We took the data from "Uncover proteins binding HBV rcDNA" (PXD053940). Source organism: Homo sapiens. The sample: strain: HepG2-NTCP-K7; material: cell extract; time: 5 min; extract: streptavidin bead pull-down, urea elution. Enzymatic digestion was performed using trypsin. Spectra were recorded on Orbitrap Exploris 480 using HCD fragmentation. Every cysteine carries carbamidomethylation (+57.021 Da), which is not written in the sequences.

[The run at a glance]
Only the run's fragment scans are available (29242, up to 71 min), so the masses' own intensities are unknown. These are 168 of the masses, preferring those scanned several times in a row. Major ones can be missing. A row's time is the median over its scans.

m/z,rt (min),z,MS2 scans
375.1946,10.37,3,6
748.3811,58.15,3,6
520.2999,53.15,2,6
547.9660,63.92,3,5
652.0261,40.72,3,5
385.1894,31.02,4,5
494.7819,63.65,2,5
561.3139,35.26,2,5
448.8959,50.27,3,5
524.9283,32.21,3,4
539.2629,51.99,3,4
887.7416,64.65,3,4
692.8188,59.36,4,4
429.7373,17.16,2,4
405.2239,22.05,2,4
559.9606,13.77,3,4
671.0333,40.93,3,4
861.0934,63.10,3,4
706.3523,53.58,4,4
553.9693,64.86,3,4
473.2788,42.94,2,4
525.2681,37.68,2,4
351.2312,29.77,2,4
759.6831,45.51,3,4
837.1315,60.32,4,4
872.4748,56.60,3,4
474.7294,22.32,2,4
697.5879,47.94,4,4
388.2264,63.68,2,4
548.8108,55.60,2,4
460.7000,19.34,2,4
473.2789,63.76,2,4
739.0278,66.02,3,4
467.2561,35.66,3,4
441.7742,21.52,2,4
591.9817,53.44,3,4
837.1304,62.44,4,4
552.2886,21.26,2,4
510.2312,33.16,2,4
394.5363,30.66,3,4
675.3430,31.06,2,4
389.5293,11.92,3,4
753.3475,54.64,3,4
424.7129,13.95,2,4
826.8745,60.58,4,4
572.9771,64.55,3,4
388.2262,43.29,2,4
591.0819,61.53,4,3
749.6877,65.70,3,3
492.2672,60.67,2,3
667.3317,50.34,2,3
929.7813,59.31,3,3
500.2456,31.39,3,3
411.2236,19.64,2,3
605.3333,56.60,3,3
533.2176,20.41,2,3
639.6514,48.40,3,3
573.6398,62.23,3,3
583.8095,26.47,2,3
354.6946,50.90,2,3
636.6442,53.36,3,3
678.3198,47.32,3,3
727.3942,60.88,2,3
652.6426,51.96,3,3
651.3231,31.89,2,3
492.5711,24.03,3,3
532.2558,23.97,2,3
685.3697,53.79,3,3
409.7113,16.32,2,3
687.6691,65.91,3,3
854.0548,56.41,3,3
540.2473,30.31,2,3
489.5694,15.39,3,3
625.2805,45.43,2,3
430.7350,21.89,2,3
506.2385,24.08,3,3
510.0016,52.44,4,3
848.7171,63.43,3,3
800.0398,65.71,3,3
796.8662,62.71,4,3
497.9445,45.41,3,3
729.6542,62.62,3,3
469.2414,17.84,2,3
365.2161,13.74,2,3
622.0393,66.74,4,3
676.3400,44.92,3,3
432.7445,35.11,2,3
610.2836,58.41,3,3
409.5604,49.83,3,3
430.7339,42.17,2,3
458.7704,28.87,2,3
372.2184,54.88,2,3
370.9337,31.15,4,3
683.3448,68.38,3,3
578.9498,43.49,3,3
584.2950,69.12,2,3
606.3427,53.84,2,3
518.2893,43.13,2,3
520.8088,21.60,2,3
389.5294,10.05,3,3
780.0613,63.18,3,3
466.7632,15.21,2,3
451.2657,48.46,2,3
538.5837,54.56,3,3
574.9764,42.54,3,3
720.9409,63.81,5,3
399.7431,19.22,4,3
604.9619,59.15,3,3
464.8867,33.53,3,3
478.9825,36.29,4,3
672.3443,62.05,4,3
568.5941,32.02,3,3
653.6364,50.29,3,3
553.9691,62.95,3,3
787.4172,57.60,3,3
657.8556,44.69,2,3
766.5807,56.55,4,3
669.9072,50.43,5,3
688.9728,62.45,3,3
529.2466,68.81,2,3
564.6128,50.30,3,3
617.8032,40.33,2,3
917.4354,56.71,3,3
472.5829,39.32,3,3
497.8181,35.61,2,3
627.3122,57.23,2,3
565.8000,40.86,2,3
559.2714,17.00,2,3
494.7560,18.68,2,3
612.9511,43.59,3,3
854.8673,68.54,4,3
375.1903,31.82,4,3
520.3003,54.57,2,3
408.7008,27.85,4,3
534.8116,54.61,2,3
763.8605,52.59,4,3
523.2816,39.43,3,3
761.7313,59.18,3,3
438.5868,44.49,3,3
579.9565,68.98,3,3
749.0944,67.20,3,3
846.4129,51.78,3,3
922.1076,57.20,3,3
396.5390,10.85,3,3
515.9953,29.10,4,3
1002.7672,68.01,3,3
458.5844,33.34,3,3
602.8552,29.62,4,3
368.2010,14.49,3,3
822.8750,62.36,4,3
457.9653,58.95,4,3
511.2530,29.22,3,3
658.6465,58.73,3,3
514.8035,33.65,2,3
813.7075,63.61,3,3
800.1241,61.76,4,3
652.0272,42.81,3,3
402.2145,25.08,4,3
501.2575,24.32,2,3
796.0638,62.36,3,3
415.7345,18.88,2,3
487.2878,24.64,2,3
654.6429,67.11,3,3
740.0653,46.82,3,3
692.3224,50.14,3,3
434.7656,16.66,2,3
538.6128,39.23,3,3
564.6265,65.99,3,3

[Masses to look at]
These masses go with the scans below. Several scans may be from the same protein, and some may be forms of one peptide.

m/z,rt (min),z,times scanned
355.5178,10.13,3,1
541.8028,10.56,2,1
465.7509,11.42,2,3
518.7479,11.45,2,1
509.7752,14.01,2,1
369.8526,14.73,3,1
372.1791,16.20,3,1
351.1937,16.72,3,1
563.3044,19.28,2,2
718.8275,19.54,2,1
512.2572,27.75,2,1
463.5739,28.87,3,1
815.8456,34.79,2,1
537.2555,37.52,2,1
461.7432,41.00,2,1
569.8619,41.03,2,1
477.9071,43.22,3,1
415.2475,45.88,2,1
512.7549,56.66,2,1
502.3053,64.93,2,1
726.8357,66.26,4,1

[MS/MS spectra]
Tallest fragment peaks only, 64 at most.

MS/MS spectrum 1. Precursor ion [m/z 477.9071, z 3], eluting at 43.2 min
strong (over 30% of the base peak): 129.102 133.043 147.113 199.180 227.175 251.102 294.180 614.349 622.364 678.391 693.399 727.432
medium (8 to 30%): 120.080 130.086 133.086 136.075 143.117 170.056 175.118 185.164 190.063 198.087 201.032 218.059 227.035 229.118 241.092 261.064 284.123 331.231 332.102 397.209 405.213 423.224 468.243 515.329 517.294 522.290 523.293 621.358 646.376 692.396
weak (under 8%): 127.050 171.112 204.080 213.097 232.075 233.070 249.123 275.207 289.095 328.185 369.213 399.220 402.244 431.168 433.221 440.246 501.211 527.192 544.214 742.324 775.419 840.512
Putative peptide: (carb)-HFESLEEELKK
Estimated probability: 30%
Protein: Leucine zipper protein 1 (LUZP1, Q86V48), if the peptide is right
Ion assignments:
120.080	F immonium
129.102	y1-18
130.086	y1-17
147.113	y1
275.207	y2
544.214	b4
646.376	y5
775.419	y6

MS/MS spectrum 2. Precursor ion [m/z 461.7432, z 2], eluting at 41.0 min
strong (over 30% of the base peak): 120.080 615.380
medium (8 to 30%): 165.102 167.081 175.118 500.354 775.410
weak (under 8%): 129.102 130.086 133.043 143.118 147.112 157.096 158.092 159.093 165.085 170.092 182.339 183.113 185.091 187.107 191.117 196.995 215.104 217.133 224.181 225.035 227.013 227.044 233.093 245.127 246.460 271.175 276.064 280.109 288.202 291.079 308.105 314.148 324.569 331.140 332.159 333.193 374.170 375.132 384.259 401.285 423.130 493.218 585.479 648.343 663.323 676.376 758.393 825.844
Putative peptide: FCDVLLR
Estimated probability: 99%
Protein: POZ-, AT hook-, and zinc finger-containing protein 1 (PATZ1, Q9HBE1)
Ion assignments:
120.080	F immonium
133.043	C(cam) immonium
158.092	y1-17
175.118	y1
187.107	int DV-28
215.104	int DV
271.175	y2-17
276.064	int CD
280.109	a2
288.202	y2
308.105	b2
375.132	int CDV
384.259	y3-17
401.285	y3
423.130	b3
500.354	y4
615.380	y5
775.410	y6

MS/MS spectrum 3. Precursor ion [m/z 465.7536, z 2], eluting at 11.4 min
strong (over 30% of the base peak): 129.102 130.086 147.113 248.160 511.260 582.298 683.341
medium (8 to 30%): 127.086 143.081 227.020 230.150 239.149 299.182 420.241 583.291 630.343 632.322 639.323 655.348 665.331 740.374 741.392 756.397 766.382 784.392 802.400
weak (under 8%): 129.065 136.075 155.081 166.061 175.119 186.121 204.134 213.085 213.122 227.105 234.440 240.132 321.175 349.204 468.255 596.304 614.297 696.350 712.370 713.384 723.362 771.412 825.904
Putative peptide: (carb)-VRPDATTK
Estimated probability: 90%
Protein: Nucleolar transcription factor 1 (UBTF, P17480)
Ion assignments:
129.102	y1-18
130.086	y1-17
143.081	b1
147.113	y1
213.085	int PD
230.150	y2-18
248.160	y2
299.182	b2
349.204	y3
420.241	y4
511.260	b4
582.298	b5
632.322	y6
655.348	a6
665.331	b6-18
683.341	b6
756.397	a7
766.382	b7-18
784.392	b7

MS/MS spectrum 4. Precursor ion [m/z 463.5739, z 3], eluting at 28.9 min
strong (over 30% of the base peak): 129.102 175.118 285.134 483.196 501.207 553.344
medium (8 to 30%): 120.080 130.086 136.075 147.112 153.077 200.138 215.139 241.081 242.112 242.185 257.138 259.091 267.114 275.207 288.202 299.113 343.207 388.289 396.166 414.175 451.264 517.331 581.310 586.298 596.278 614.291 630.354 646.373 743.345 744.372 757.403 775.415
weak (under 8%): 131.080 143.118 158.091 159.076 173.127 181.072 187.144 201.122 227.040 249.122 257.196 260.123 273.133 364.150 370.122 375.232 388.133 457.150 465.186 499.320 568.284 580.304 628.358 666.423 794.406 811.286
Putative peptide: HFESLEEELKK
Estimated probability: 99%
Protein: Leucine zipper protein 1 (LUZP1, Q86V48)
Ion assignments:
120.080	F immonium
129.102	y1-18
130.086	y1-17
147.112	y1
173.127	int SL-28
201.122	int SL
241.081	int EE-18
242.185	int LK
257.138	a2
257.196	y2-18
259.091	int EE
275.207	y2
285.134	b2
364.150	int FES
370.122	int EEE-18
388.133	int EEE
388.289	y3
396.166	b3-18
414.175	b3
483.196	b4-18
499.320	y4-18
501.207	b4
517.331	y4
586.298	a5
596.278	b5-18
614.291	b5
628.358	y5-18
646.373	y5
757.403	y6-18
775.415	y6
Probable co-eluting peptide: SATLPLPAR, charge 2, m/z 463.27; its peaks: b2 159.076, y1 175.118, b3 260.123, y3 343.207, y5 553.344, y6 666.423

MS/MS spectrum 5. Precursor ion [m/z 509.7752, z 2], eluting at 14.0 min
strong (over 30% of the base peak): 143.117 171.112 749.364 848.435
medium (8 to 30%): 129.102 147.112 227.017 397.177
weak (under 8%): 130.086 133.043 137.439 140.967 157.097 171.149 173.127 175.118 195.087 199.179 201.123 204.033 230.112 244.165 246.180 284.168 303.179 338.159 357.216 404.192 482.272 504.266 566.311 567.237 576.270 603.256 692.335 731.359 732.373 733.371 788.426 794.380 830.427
Putative peptide: none found

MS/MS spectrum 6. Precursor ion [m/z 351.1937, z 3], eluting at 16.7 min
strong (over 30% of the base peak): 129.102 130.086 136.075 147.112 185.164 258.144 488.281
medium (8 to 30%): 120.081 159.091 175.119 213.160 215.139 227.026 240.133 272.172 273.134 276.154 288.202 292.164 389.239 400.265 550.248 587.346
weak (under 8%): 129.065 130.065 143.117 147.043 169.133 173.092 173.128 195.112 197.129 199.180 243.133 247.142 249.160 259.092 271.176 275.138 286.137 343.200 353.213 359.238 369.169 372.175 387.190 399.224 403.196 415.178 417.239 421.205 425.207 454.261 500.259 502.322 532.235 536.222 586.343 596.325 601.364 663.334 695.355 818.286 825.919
Putative peptide: YKEELIEK
Estimated probability: 99%
Protein: Ribosomal protein uL24-like (RPL26L1, Q9UNX3)
Ion assignments:
129.102	y1-18
130.086	y1-17
136.075	Y immonium
147.112	y1
258.144	y2-18
275.138	b2-17
276.154	y2
292.164	b2
372.175	int EEL
389.239	y3
403.196	b3-18
421.205	b3
502.322	y4
532.235	b4-18
550.248	b4
663.334	b5

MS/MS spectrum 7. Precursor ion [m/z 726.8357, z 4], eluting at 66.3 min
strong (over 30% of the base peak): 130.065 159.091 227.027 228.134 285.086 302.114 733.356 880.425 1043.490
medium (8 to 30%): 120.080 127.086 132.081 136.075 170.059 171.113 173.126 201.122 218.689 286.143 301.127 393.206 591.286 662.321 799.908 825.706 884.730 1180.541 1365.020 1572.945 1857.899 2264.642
Putative peptide: WDIGAVQWNPHDSFAHYFAASSNQR
Estimated probability: 90%
Protein: GATOR2 complex protein WDR59 (WDR59, Q6PJI9)
Ion assignments:
120.080	F immonium
136.075	Y immonium
159.091	W immonium
171.113	int IG
228.134	int VQ
301.127	int WN
302.114	b2
591.286	y5
662.321	y6
733.356	y7
880.425	y8
1043.490	y9
1180.541	y10

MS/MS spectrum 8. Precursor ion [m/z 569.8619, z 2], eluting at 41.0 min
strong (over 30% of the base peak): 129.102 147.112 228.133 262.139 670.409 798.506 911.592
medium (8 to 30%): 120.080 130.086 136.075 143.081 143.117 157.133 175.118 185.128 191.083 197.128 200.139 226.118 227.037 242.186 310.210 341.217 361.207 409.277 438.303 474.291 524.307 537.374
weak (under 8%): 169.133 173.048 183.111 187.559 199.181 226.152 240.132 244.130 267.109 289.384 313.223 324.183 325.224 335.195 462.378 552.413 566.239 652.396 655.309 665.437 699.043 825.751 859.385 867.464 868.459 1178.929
Putative peptide: (carb)-AIIKPVIVDK
Estimated probability: 85%
Protein: Leucine zipper protein 1 (LUZP1, Q86V48)
Ion assignments:
129.102	y1-18
130.086	y1-17
147.112	y1
169.133	int PV-28
197.128	int PV
200.139	a2
226.152	int KP
228.133	b2
242.186	int IK
244.130	y2-18
262.139	y2
310.210	int PVI
313.223	a3
325.224	int KPV
341.217	b3
361.207	y3
409.277	int PVIV
438.303	int IKPV
474.291	y4
524.307	int PVIVD
652.396	y6-18
665.437	b6
670.409	y6
798.506	y7
911.592	y8

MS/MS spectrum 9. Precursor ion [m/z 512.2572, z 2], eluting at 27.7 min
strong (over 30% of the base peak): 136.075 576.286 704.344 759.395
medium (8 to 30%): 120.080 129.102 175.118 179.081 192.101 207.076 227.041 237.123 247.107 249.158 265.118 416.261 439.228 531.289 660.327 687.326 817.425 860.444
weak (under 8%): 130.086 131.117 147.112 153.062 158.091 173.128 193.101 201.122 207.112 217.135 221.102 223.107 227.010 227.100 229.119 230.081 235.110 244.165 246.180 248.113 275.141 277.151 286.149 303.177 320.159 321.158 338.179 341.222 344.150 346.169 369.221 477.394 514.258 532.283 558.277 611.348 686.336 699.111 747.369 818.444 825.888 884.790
Putative peptide: YTVEDIQR
Estimated probability: 99%
Protein: Death-associated protein kinase 1 (DAPK1, P53355)
Ion assignments:
136.075	Y immonium
158.091	y1-17
173.128	int TV-28
175.118	y1
201.122	int TV
229.119	int VE
237.123	a2
247.107	b2-18
265.118	b2
286.149	y2-17
303.177	y2
416.261	y3
514.258	y4-17
531.289	y4
660.327	y5
759.395	y6
860.444	y7

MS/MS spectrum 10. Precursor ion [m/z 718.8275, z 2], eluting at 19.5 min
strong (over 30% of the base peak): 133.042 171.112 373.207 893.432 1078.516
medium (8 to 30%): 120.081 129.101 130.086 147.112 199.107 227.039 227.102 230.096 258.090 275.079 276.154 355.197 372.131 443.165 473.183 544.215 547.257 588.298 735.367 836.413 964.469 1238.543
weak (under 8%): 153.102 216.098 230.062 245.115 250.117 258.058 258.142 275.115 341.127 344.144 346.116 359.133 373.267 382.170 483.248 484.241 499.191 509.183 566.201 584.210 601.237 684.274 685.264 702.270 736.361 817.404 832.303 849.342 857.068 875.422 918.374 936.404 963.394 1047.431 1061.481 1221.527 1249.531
Putative peptide: TPCNAGTFSQPEK
Estimated probability: 99%
Protein: Mitotic checkpoint protein BUB3 (BUB3, O43684)
Ion assignments:
120.081	F immonium
129.101	y1-18
130.086	y1-17
133.042	C(cam) immonium
147.112	y1
171.112	a2
199.107	b2
216.098	int SQ
227.102	int PE
230.096	int PC-28
258.090	int PC
258.142	y2-18
275.079	int CN
276.154	y2
341.127	b3-18
346.116	int CNA
355.197	y3-18
359.133	b3
372.131	int PCN
373.207	y3
473.183	b4
483.248	y4-18
484.241	y4-17
544.215	b5
584.210	b6-17
588.298	y5
601.237	b6
684.274	b7-18
685.264	b7-17
735.367	y6
836.413	y7
849.342	b8
875.422	y8-18
893.432	y8
918.374	b9-18
964.469	y9
1061.481	y10-17
1078.516	y10
1221.527	y11-17
1238.543	y11

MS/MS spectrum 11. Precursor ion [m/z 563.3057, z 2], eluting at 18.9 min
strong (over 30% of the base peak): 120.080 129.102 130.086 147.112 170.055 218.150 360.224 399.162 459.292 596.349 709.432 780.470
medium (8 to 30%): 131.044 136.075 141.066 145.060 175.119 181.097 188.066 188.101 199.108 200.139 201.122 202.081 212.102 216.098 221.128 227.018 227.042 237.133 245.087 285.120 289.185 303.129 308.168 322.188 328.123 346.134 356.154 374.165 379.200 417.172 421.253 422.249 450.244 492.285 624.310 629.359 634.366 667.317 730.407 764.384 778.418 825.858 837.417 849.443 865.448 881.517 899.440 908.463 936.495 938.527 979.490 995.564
Putative peptide: (carb)-SGGTALHVAAAK
Estimated probability: 90%
Protein: Protein phosphatase 1 regulatory subunit 12A (PPP1R12A, O14974)
Ion assignments:
129.102	y1-18
130.086	y1-17
131.044	b1
147.112	y1
170.055	b2-18
188.066	b2
200.139	y2-18
201.122	y2-17
216.098	int GGT
218.150	y2
237.133	int HV
245.087	b3
289.185	y3
308.168	int HVA
322.188	int ALH
328.123	b4-18
346.134	b4
360.224	y4
399.162	b5-18
417.172	b5
421.253	int ALHV
459.292	y5
596.349	y6
667.317	b7
709.432	y7
780.470	y8
837.417	b9
881.517	y9
908.463	b10
938.527	y10
979.490	b11
995.564	y11

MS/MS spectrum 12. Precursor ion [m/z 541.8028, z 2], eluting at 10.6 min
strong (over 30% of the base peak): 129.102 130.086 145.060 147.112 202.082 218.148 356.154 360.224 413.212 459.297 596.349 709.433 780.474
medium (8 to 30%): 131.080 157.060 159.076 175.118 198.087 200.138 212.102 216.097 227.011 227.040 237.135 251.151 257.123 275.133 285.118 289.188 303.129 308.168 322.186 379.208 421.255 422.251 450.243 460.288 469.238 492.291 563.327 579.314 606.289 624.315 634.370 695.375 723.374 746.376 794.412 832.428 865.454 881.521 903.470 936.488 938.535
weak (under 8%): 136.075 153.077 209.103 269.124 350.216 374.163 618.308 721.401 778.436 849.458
Compared with scan 11, the neutral mass is about 43.01 Da lighter. Shared peaks include scan 11's y3, y4, y5, y6, y7, y8, y9 and y10. Moved by the same mass: that scan's b2 to 145.060, b3 to 202.082, b4 to 303.129, b5 to 374.163, b7 to 624.315.
Putative peptide: SGGTALHVAAAK
Estimated probability: 99%
Protein: Protein phosphatase 1 regulatory subunit 12A (PPP1R12A, O14974)
Ion assignments:
129.102	y1-18
130.086	y1-17
131.080	int GT-28
145.060	b2
147.112	y1
159.076	int GT
198.087	int GGT-18
200.138	y2-18
202.082	b3
216.097	int GGT
218.148	y2
237.135	int HV
251.151	int LH
275.133	a4
285.118	b4-18
289.188	y3
303.129	b4
308.168	int HVA
322.186	int ALH
350.216	int LHV
356.154	b5-18
360.224	y4
374.163	b5
379.208	int HVAA
421.255	int ALHV
459.297	y5
469.238	b6-18
579.314	y6-17
596.349	y6
606.289	b7-18
624.315	b7
709.433	y7
723.374	b8
780.474	y8
794.412	b9
865.454	b10
881.521	y9
936.488	b11
938.535	y10

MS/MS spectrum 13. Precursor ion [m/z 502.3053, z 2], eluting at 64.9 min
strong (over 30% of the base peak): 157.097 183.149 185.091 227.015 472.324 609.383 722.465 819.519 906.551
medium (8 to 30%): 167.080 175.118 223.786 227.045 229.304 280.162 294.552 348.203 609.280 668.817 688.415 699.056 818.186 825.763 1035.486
Putative peptide: PSPLHALLR
Estimated probability: 99%
Protein: Death-associated protein kinase 1 (DAPK1, P53355)
Ion assignments:
157.097	a2
167.080	b2-18
175.118	y1
185.091	b2
348.203	int PLH
472.324	y4
609.383	y5
722.465	y6
819.519	y7
906.551	y8

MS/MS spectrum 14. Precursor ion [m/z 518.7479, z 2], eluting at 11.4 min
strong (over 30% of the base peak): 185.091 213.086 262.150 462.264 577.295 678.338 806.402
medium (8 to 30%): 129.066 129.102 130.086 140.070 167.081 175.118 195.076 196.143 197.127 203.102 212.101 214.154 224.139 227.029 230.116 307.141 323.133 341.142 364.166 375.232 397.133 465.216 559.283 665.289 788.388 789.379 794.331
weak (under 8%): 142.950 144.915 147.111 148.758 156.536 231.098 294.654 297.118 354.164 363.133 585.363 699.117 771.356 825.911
Putative peptide: ETQTDSISR
Estimated probability: 99%
Protein: Protein phosphatase 1 regulatory subunit 12A (PPP1R12A, O14974)
Ion assignments:
175.118	y1
203.102	a2
213.086	b2-18
231.098	b2
262.150	y2
341.142	b3-18
375.232	y3
462.264	y4
559.283	y5-18
577.295	y5
678.338	y6
788.388	y7-18
789.379	y7-17
806.402	y7

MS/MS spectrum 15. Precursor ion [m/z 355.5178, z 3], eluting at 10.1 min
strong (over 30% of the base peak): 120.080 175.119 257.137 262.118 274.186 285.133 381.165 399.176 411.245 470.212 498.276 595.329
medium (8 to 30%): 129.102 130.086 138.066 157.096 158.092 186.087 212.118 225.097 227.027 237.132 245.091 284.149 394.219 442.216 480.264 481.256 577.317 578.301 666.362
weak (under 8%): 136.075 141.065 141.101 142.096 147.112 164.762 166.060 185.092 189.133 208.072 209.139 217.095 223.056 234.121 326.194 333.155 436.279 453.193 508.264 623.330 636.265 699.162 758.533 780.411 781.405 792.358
Putative peptide: HFNAPSHVR
Estimated probability: 99%
Protein: Ribosomal protein uL24-like (RPL26L1, Q9UNX3)
Ion assignments:
120.080	F immonium
157.096	int PS-28
158.092	y1-17
175.119	y1
185.092	int PS
186.087	int NA
209.139	int HV-28
225.097	int SH
234.121	int FN-28
237.132	int HV
257.137	a2
262.118	int FN
274.186	y2
285.133	b2
333.155	int FNA
381.165	b3-18
394.219	y3-17
399.176	b3
411.245	y3
442.216	a4
470.212	b4
480.264	y4-18
498.276	y4
577.317	y5-18
578.301	y5-17
595.329	y5
666.362	y6
780.411	y7

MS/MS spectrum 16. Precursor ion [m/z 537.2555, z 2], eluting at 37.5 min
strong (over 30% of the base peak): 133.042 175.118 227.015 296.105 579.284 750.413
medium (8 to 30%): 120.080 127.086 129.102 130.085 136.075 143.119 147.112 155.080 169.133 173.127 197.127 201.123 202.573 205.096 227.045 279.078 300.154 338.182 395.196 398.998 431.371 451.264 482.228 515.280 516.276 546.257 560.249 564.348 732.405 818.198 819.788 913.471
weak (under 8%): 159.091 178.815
Putative peptide: CYGEILYR
Estimated probability: 99%
Protein: GATOR2 complex protein WDR59 (WDR59, Q6PJI9)
Ion assignments:
133.042	a1
136.075	Y immonium
175.118	y1
296.105	a2
300.154	int GEI
338.182	y2
451.264	y3
564.348	y4
732.405	y6-18
750.413	y6
913.471	y7

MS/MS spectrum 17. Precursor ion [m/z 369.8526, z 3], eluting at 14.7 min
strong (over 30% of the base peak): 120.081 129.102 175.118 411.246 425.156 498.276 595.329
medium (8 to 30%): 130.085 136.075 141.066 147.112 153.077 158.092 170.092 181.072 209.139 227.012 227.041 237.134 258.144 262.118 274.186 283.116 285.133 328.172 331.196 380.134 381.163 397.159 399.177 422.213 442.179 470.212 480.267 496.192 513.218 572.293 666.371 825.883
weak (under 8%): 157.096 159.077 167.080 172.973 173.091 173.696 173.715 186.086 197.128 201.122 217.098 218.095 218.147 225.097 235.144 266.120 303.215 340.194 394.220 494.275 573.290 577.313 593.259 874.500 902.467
Against scan 15, this peptide measures about 43.00 Da heavier. The peaks in common include that scan's y1, y2, y3, y4, y5 and y6. Moved by the same mass: scan 15's b3 to 442.179, b4 to 513.218.
Putative peptide: (carb)-HFNAPSHVR
Estimated probability: 85%
Protein: Ribosomal protein uL24-like (RPL26L1, Q9UNX3)
Ion assignments:
120.081	F immonium
153.077	a1
158.092	y1-17
175.118	y1
181.072	b1
186.086	int NA
209.139	int HV-28
225.097	int SH
237.134	int HV
262.118	int FN
274.186	y2
394.220	y3-17
411.246	y3
425.156	b3-17
442.179	b3
480.267	y4-18
496.192	b4-17
498.276	y4
513.218	b4
577.313	y5-18
595.329	y5
666.371	y6

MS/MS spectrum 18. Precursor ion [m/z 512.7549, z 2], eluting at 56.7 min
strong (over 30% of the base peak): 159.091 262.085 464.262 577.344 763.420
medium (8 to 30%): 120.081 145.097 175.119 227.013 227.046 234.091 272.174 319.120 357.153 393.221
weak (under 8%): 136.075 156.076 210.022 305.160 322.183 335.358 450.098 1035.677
Putative peptide: TCWLAAFR
Estimated probability: 99%
Protein: Growth factor receptor-bound protein 7 (GRB7, Q14451)
Ion assignments:
120.081	F immonium
159.091	W immonium
175.119	y1
234.091	a2
262.085	b2
305.160	y2-17
322.183	y2
393.221	y3
464.262	y4
577.344	y5
763.420	y6

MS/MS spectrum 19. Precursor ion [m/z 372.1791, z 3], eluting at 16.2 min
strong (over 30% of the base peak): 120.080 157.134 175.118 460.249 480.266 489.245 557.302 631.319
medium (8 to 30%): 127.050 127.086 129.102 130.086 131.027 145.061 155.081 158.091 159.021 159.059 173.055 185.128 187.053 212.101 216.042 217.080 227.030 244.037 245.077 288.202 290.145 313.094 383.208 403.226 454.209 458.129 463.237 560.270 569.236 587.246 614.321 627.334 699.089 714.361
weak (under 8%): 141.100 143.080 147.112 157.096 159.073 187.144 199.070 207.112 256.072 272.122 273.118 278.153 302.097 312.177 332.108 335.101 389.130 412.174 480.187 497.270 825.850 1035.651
Putative peptide: VGDESFPAHR
Estimated probability: 99%
Protein: POZ-, AT hook-, and zinc finger-containing protein 1 (PATZ1, Q9HBE1)
Ion assignments:
120.080	F immonium
129.102	a2
157.096	b2
158.091	y1-17
175.118	y1
272.122	b3
302.097	int GDE
312.177	y2
332.108	int DES
383.208	y3
389.130	int GDES
463.237	y4-17
480.266	y4
627.334	y5
714.361	y6

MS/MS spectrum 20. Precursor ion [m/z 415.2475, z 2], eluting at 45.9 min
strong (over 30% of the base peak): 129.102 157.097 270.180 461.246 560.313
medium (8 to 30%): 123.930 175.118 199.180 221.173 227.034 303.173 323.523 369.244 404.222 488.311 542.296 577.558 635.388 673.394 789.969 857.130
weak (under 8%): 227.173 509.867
Putative peptide: (carb)-LIVGTAGR
Estimated probability: 90%
Protein: Mitotic checkpoint protein BUB3 (BUB3, O43684)
Ion assignments:
129.102	a1
157.097	b1
175.118	y1
270.180	b2
303.173	y3
369.244	b3
404.222	y4
461.246	y5
542.296	y6-18
560.313	y6
673.394	y7

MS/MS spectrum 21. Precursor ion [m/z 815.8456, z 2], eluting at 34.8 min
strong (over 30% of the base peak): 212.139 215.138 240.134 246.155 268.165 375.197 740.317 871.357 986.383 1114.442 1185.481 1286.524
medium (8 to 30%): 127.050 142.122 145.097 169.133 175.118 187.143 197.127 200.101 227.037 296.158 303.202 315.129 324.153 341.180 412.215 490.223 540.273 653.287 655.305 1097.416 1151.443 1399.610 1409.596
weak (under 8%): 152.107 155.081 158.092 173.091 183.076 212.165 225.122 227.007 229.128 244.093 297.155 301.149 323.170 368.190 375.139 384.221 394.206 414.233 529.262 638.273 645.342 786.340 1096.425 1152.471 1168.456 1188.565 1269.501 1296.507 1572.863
Putative peptide: unknown

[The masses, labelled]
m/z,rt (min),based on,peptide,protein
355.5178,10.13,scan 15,HFNAPSHVR,RPL26L1
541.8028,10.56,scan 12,SGGTALHVAAAK,PPP1R12A
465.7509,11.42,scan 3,(carb)-VRPDATTK,UBTF
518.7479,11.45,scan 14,ETQTDSISR,PPP1R12A
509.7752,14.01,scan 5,not assigned,-
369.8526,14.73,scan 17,(carb)-HFNAPSHVR,RPL26L1
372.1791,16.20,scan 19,VGDESFPAHR,PATZ1
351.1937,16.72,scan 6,YKEELIEK,RPL26L1
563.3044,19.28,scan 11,(carb)-SGGTALHVAAAK,PPP1R12A
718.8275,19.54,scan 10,TPCNAGTFSQPEK,BUB3
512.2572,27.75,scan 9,YTVEDIQR,DAPK1
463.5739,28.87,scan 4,HFESLEEELKK,LUZP1
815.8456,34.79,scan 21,not assigned,-
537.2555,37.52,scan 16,CYGEILYR,WDR59
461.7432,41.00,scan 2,FCDVLLR,PATZ1
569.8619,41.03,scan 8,(carb)-AIIKPVIVDK,LUZP1
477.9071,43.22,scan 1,(carb)-HFESLEEELKK (only a guess),"LUZP1, if the peptide is right"
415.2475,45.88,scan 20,(carb)-LIVGTAGR,BUB3
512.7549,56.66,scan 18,TCWLAAFR,GRB7
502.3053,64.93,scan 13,PSPLHALLR,DAPK1
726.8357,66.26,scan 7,WDIGAVQWNPHDSFAHYFAASSNQR,WDR59

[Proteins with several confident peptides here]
- Scans 2 and 19: 2 peptides of POZ-, AT hook-, and zinc finger-containing protein 1 (PATZ1, Q9HBE1). These scans cover residues 40-56 of its 687 residues.
- Scans 4 and 8: 2 peptides of Leucine zipper protein 1 (LUZP1, Q86V48). These scans cover residues 304-314 and 754-763 of its 1076 residues. Scan 1 may belong here too.
- Scans 6, 15 and 17: 2 peptides of Ribosomal protein uL24-like (RPL26L1, Q9UNX3). These scans cover residues 18-26 and 135-142 of its 145 residues.
- Scans 7 and 16: 2 peptides of GATOR2 complex protein WDR59 (WDR59, Q6PJI9). These scans cover residues 60-84 and 865-872 of its 974 residues.
- Scans 9 and 13: 2 peptides of Death-associated protein kinase 1 (DAPK1, P53355). These scans cover residues 1064-1071 and 1355-1363 of its 1430 residues.
- Scans 10 and 20: 2 peptides of Mitotic checkpoint protein BUB3 (BUB3, O43684). These scans cover residues 127-139 and 150-157 of its 328 residues.
- Scans 11, 12 and 14: 2 peptides of Protein phosphatase 1 regulatory subunit 12A (PPP1R12A, O14974). These scans cover residues 198-209 and 881-889 of its 1030 residues.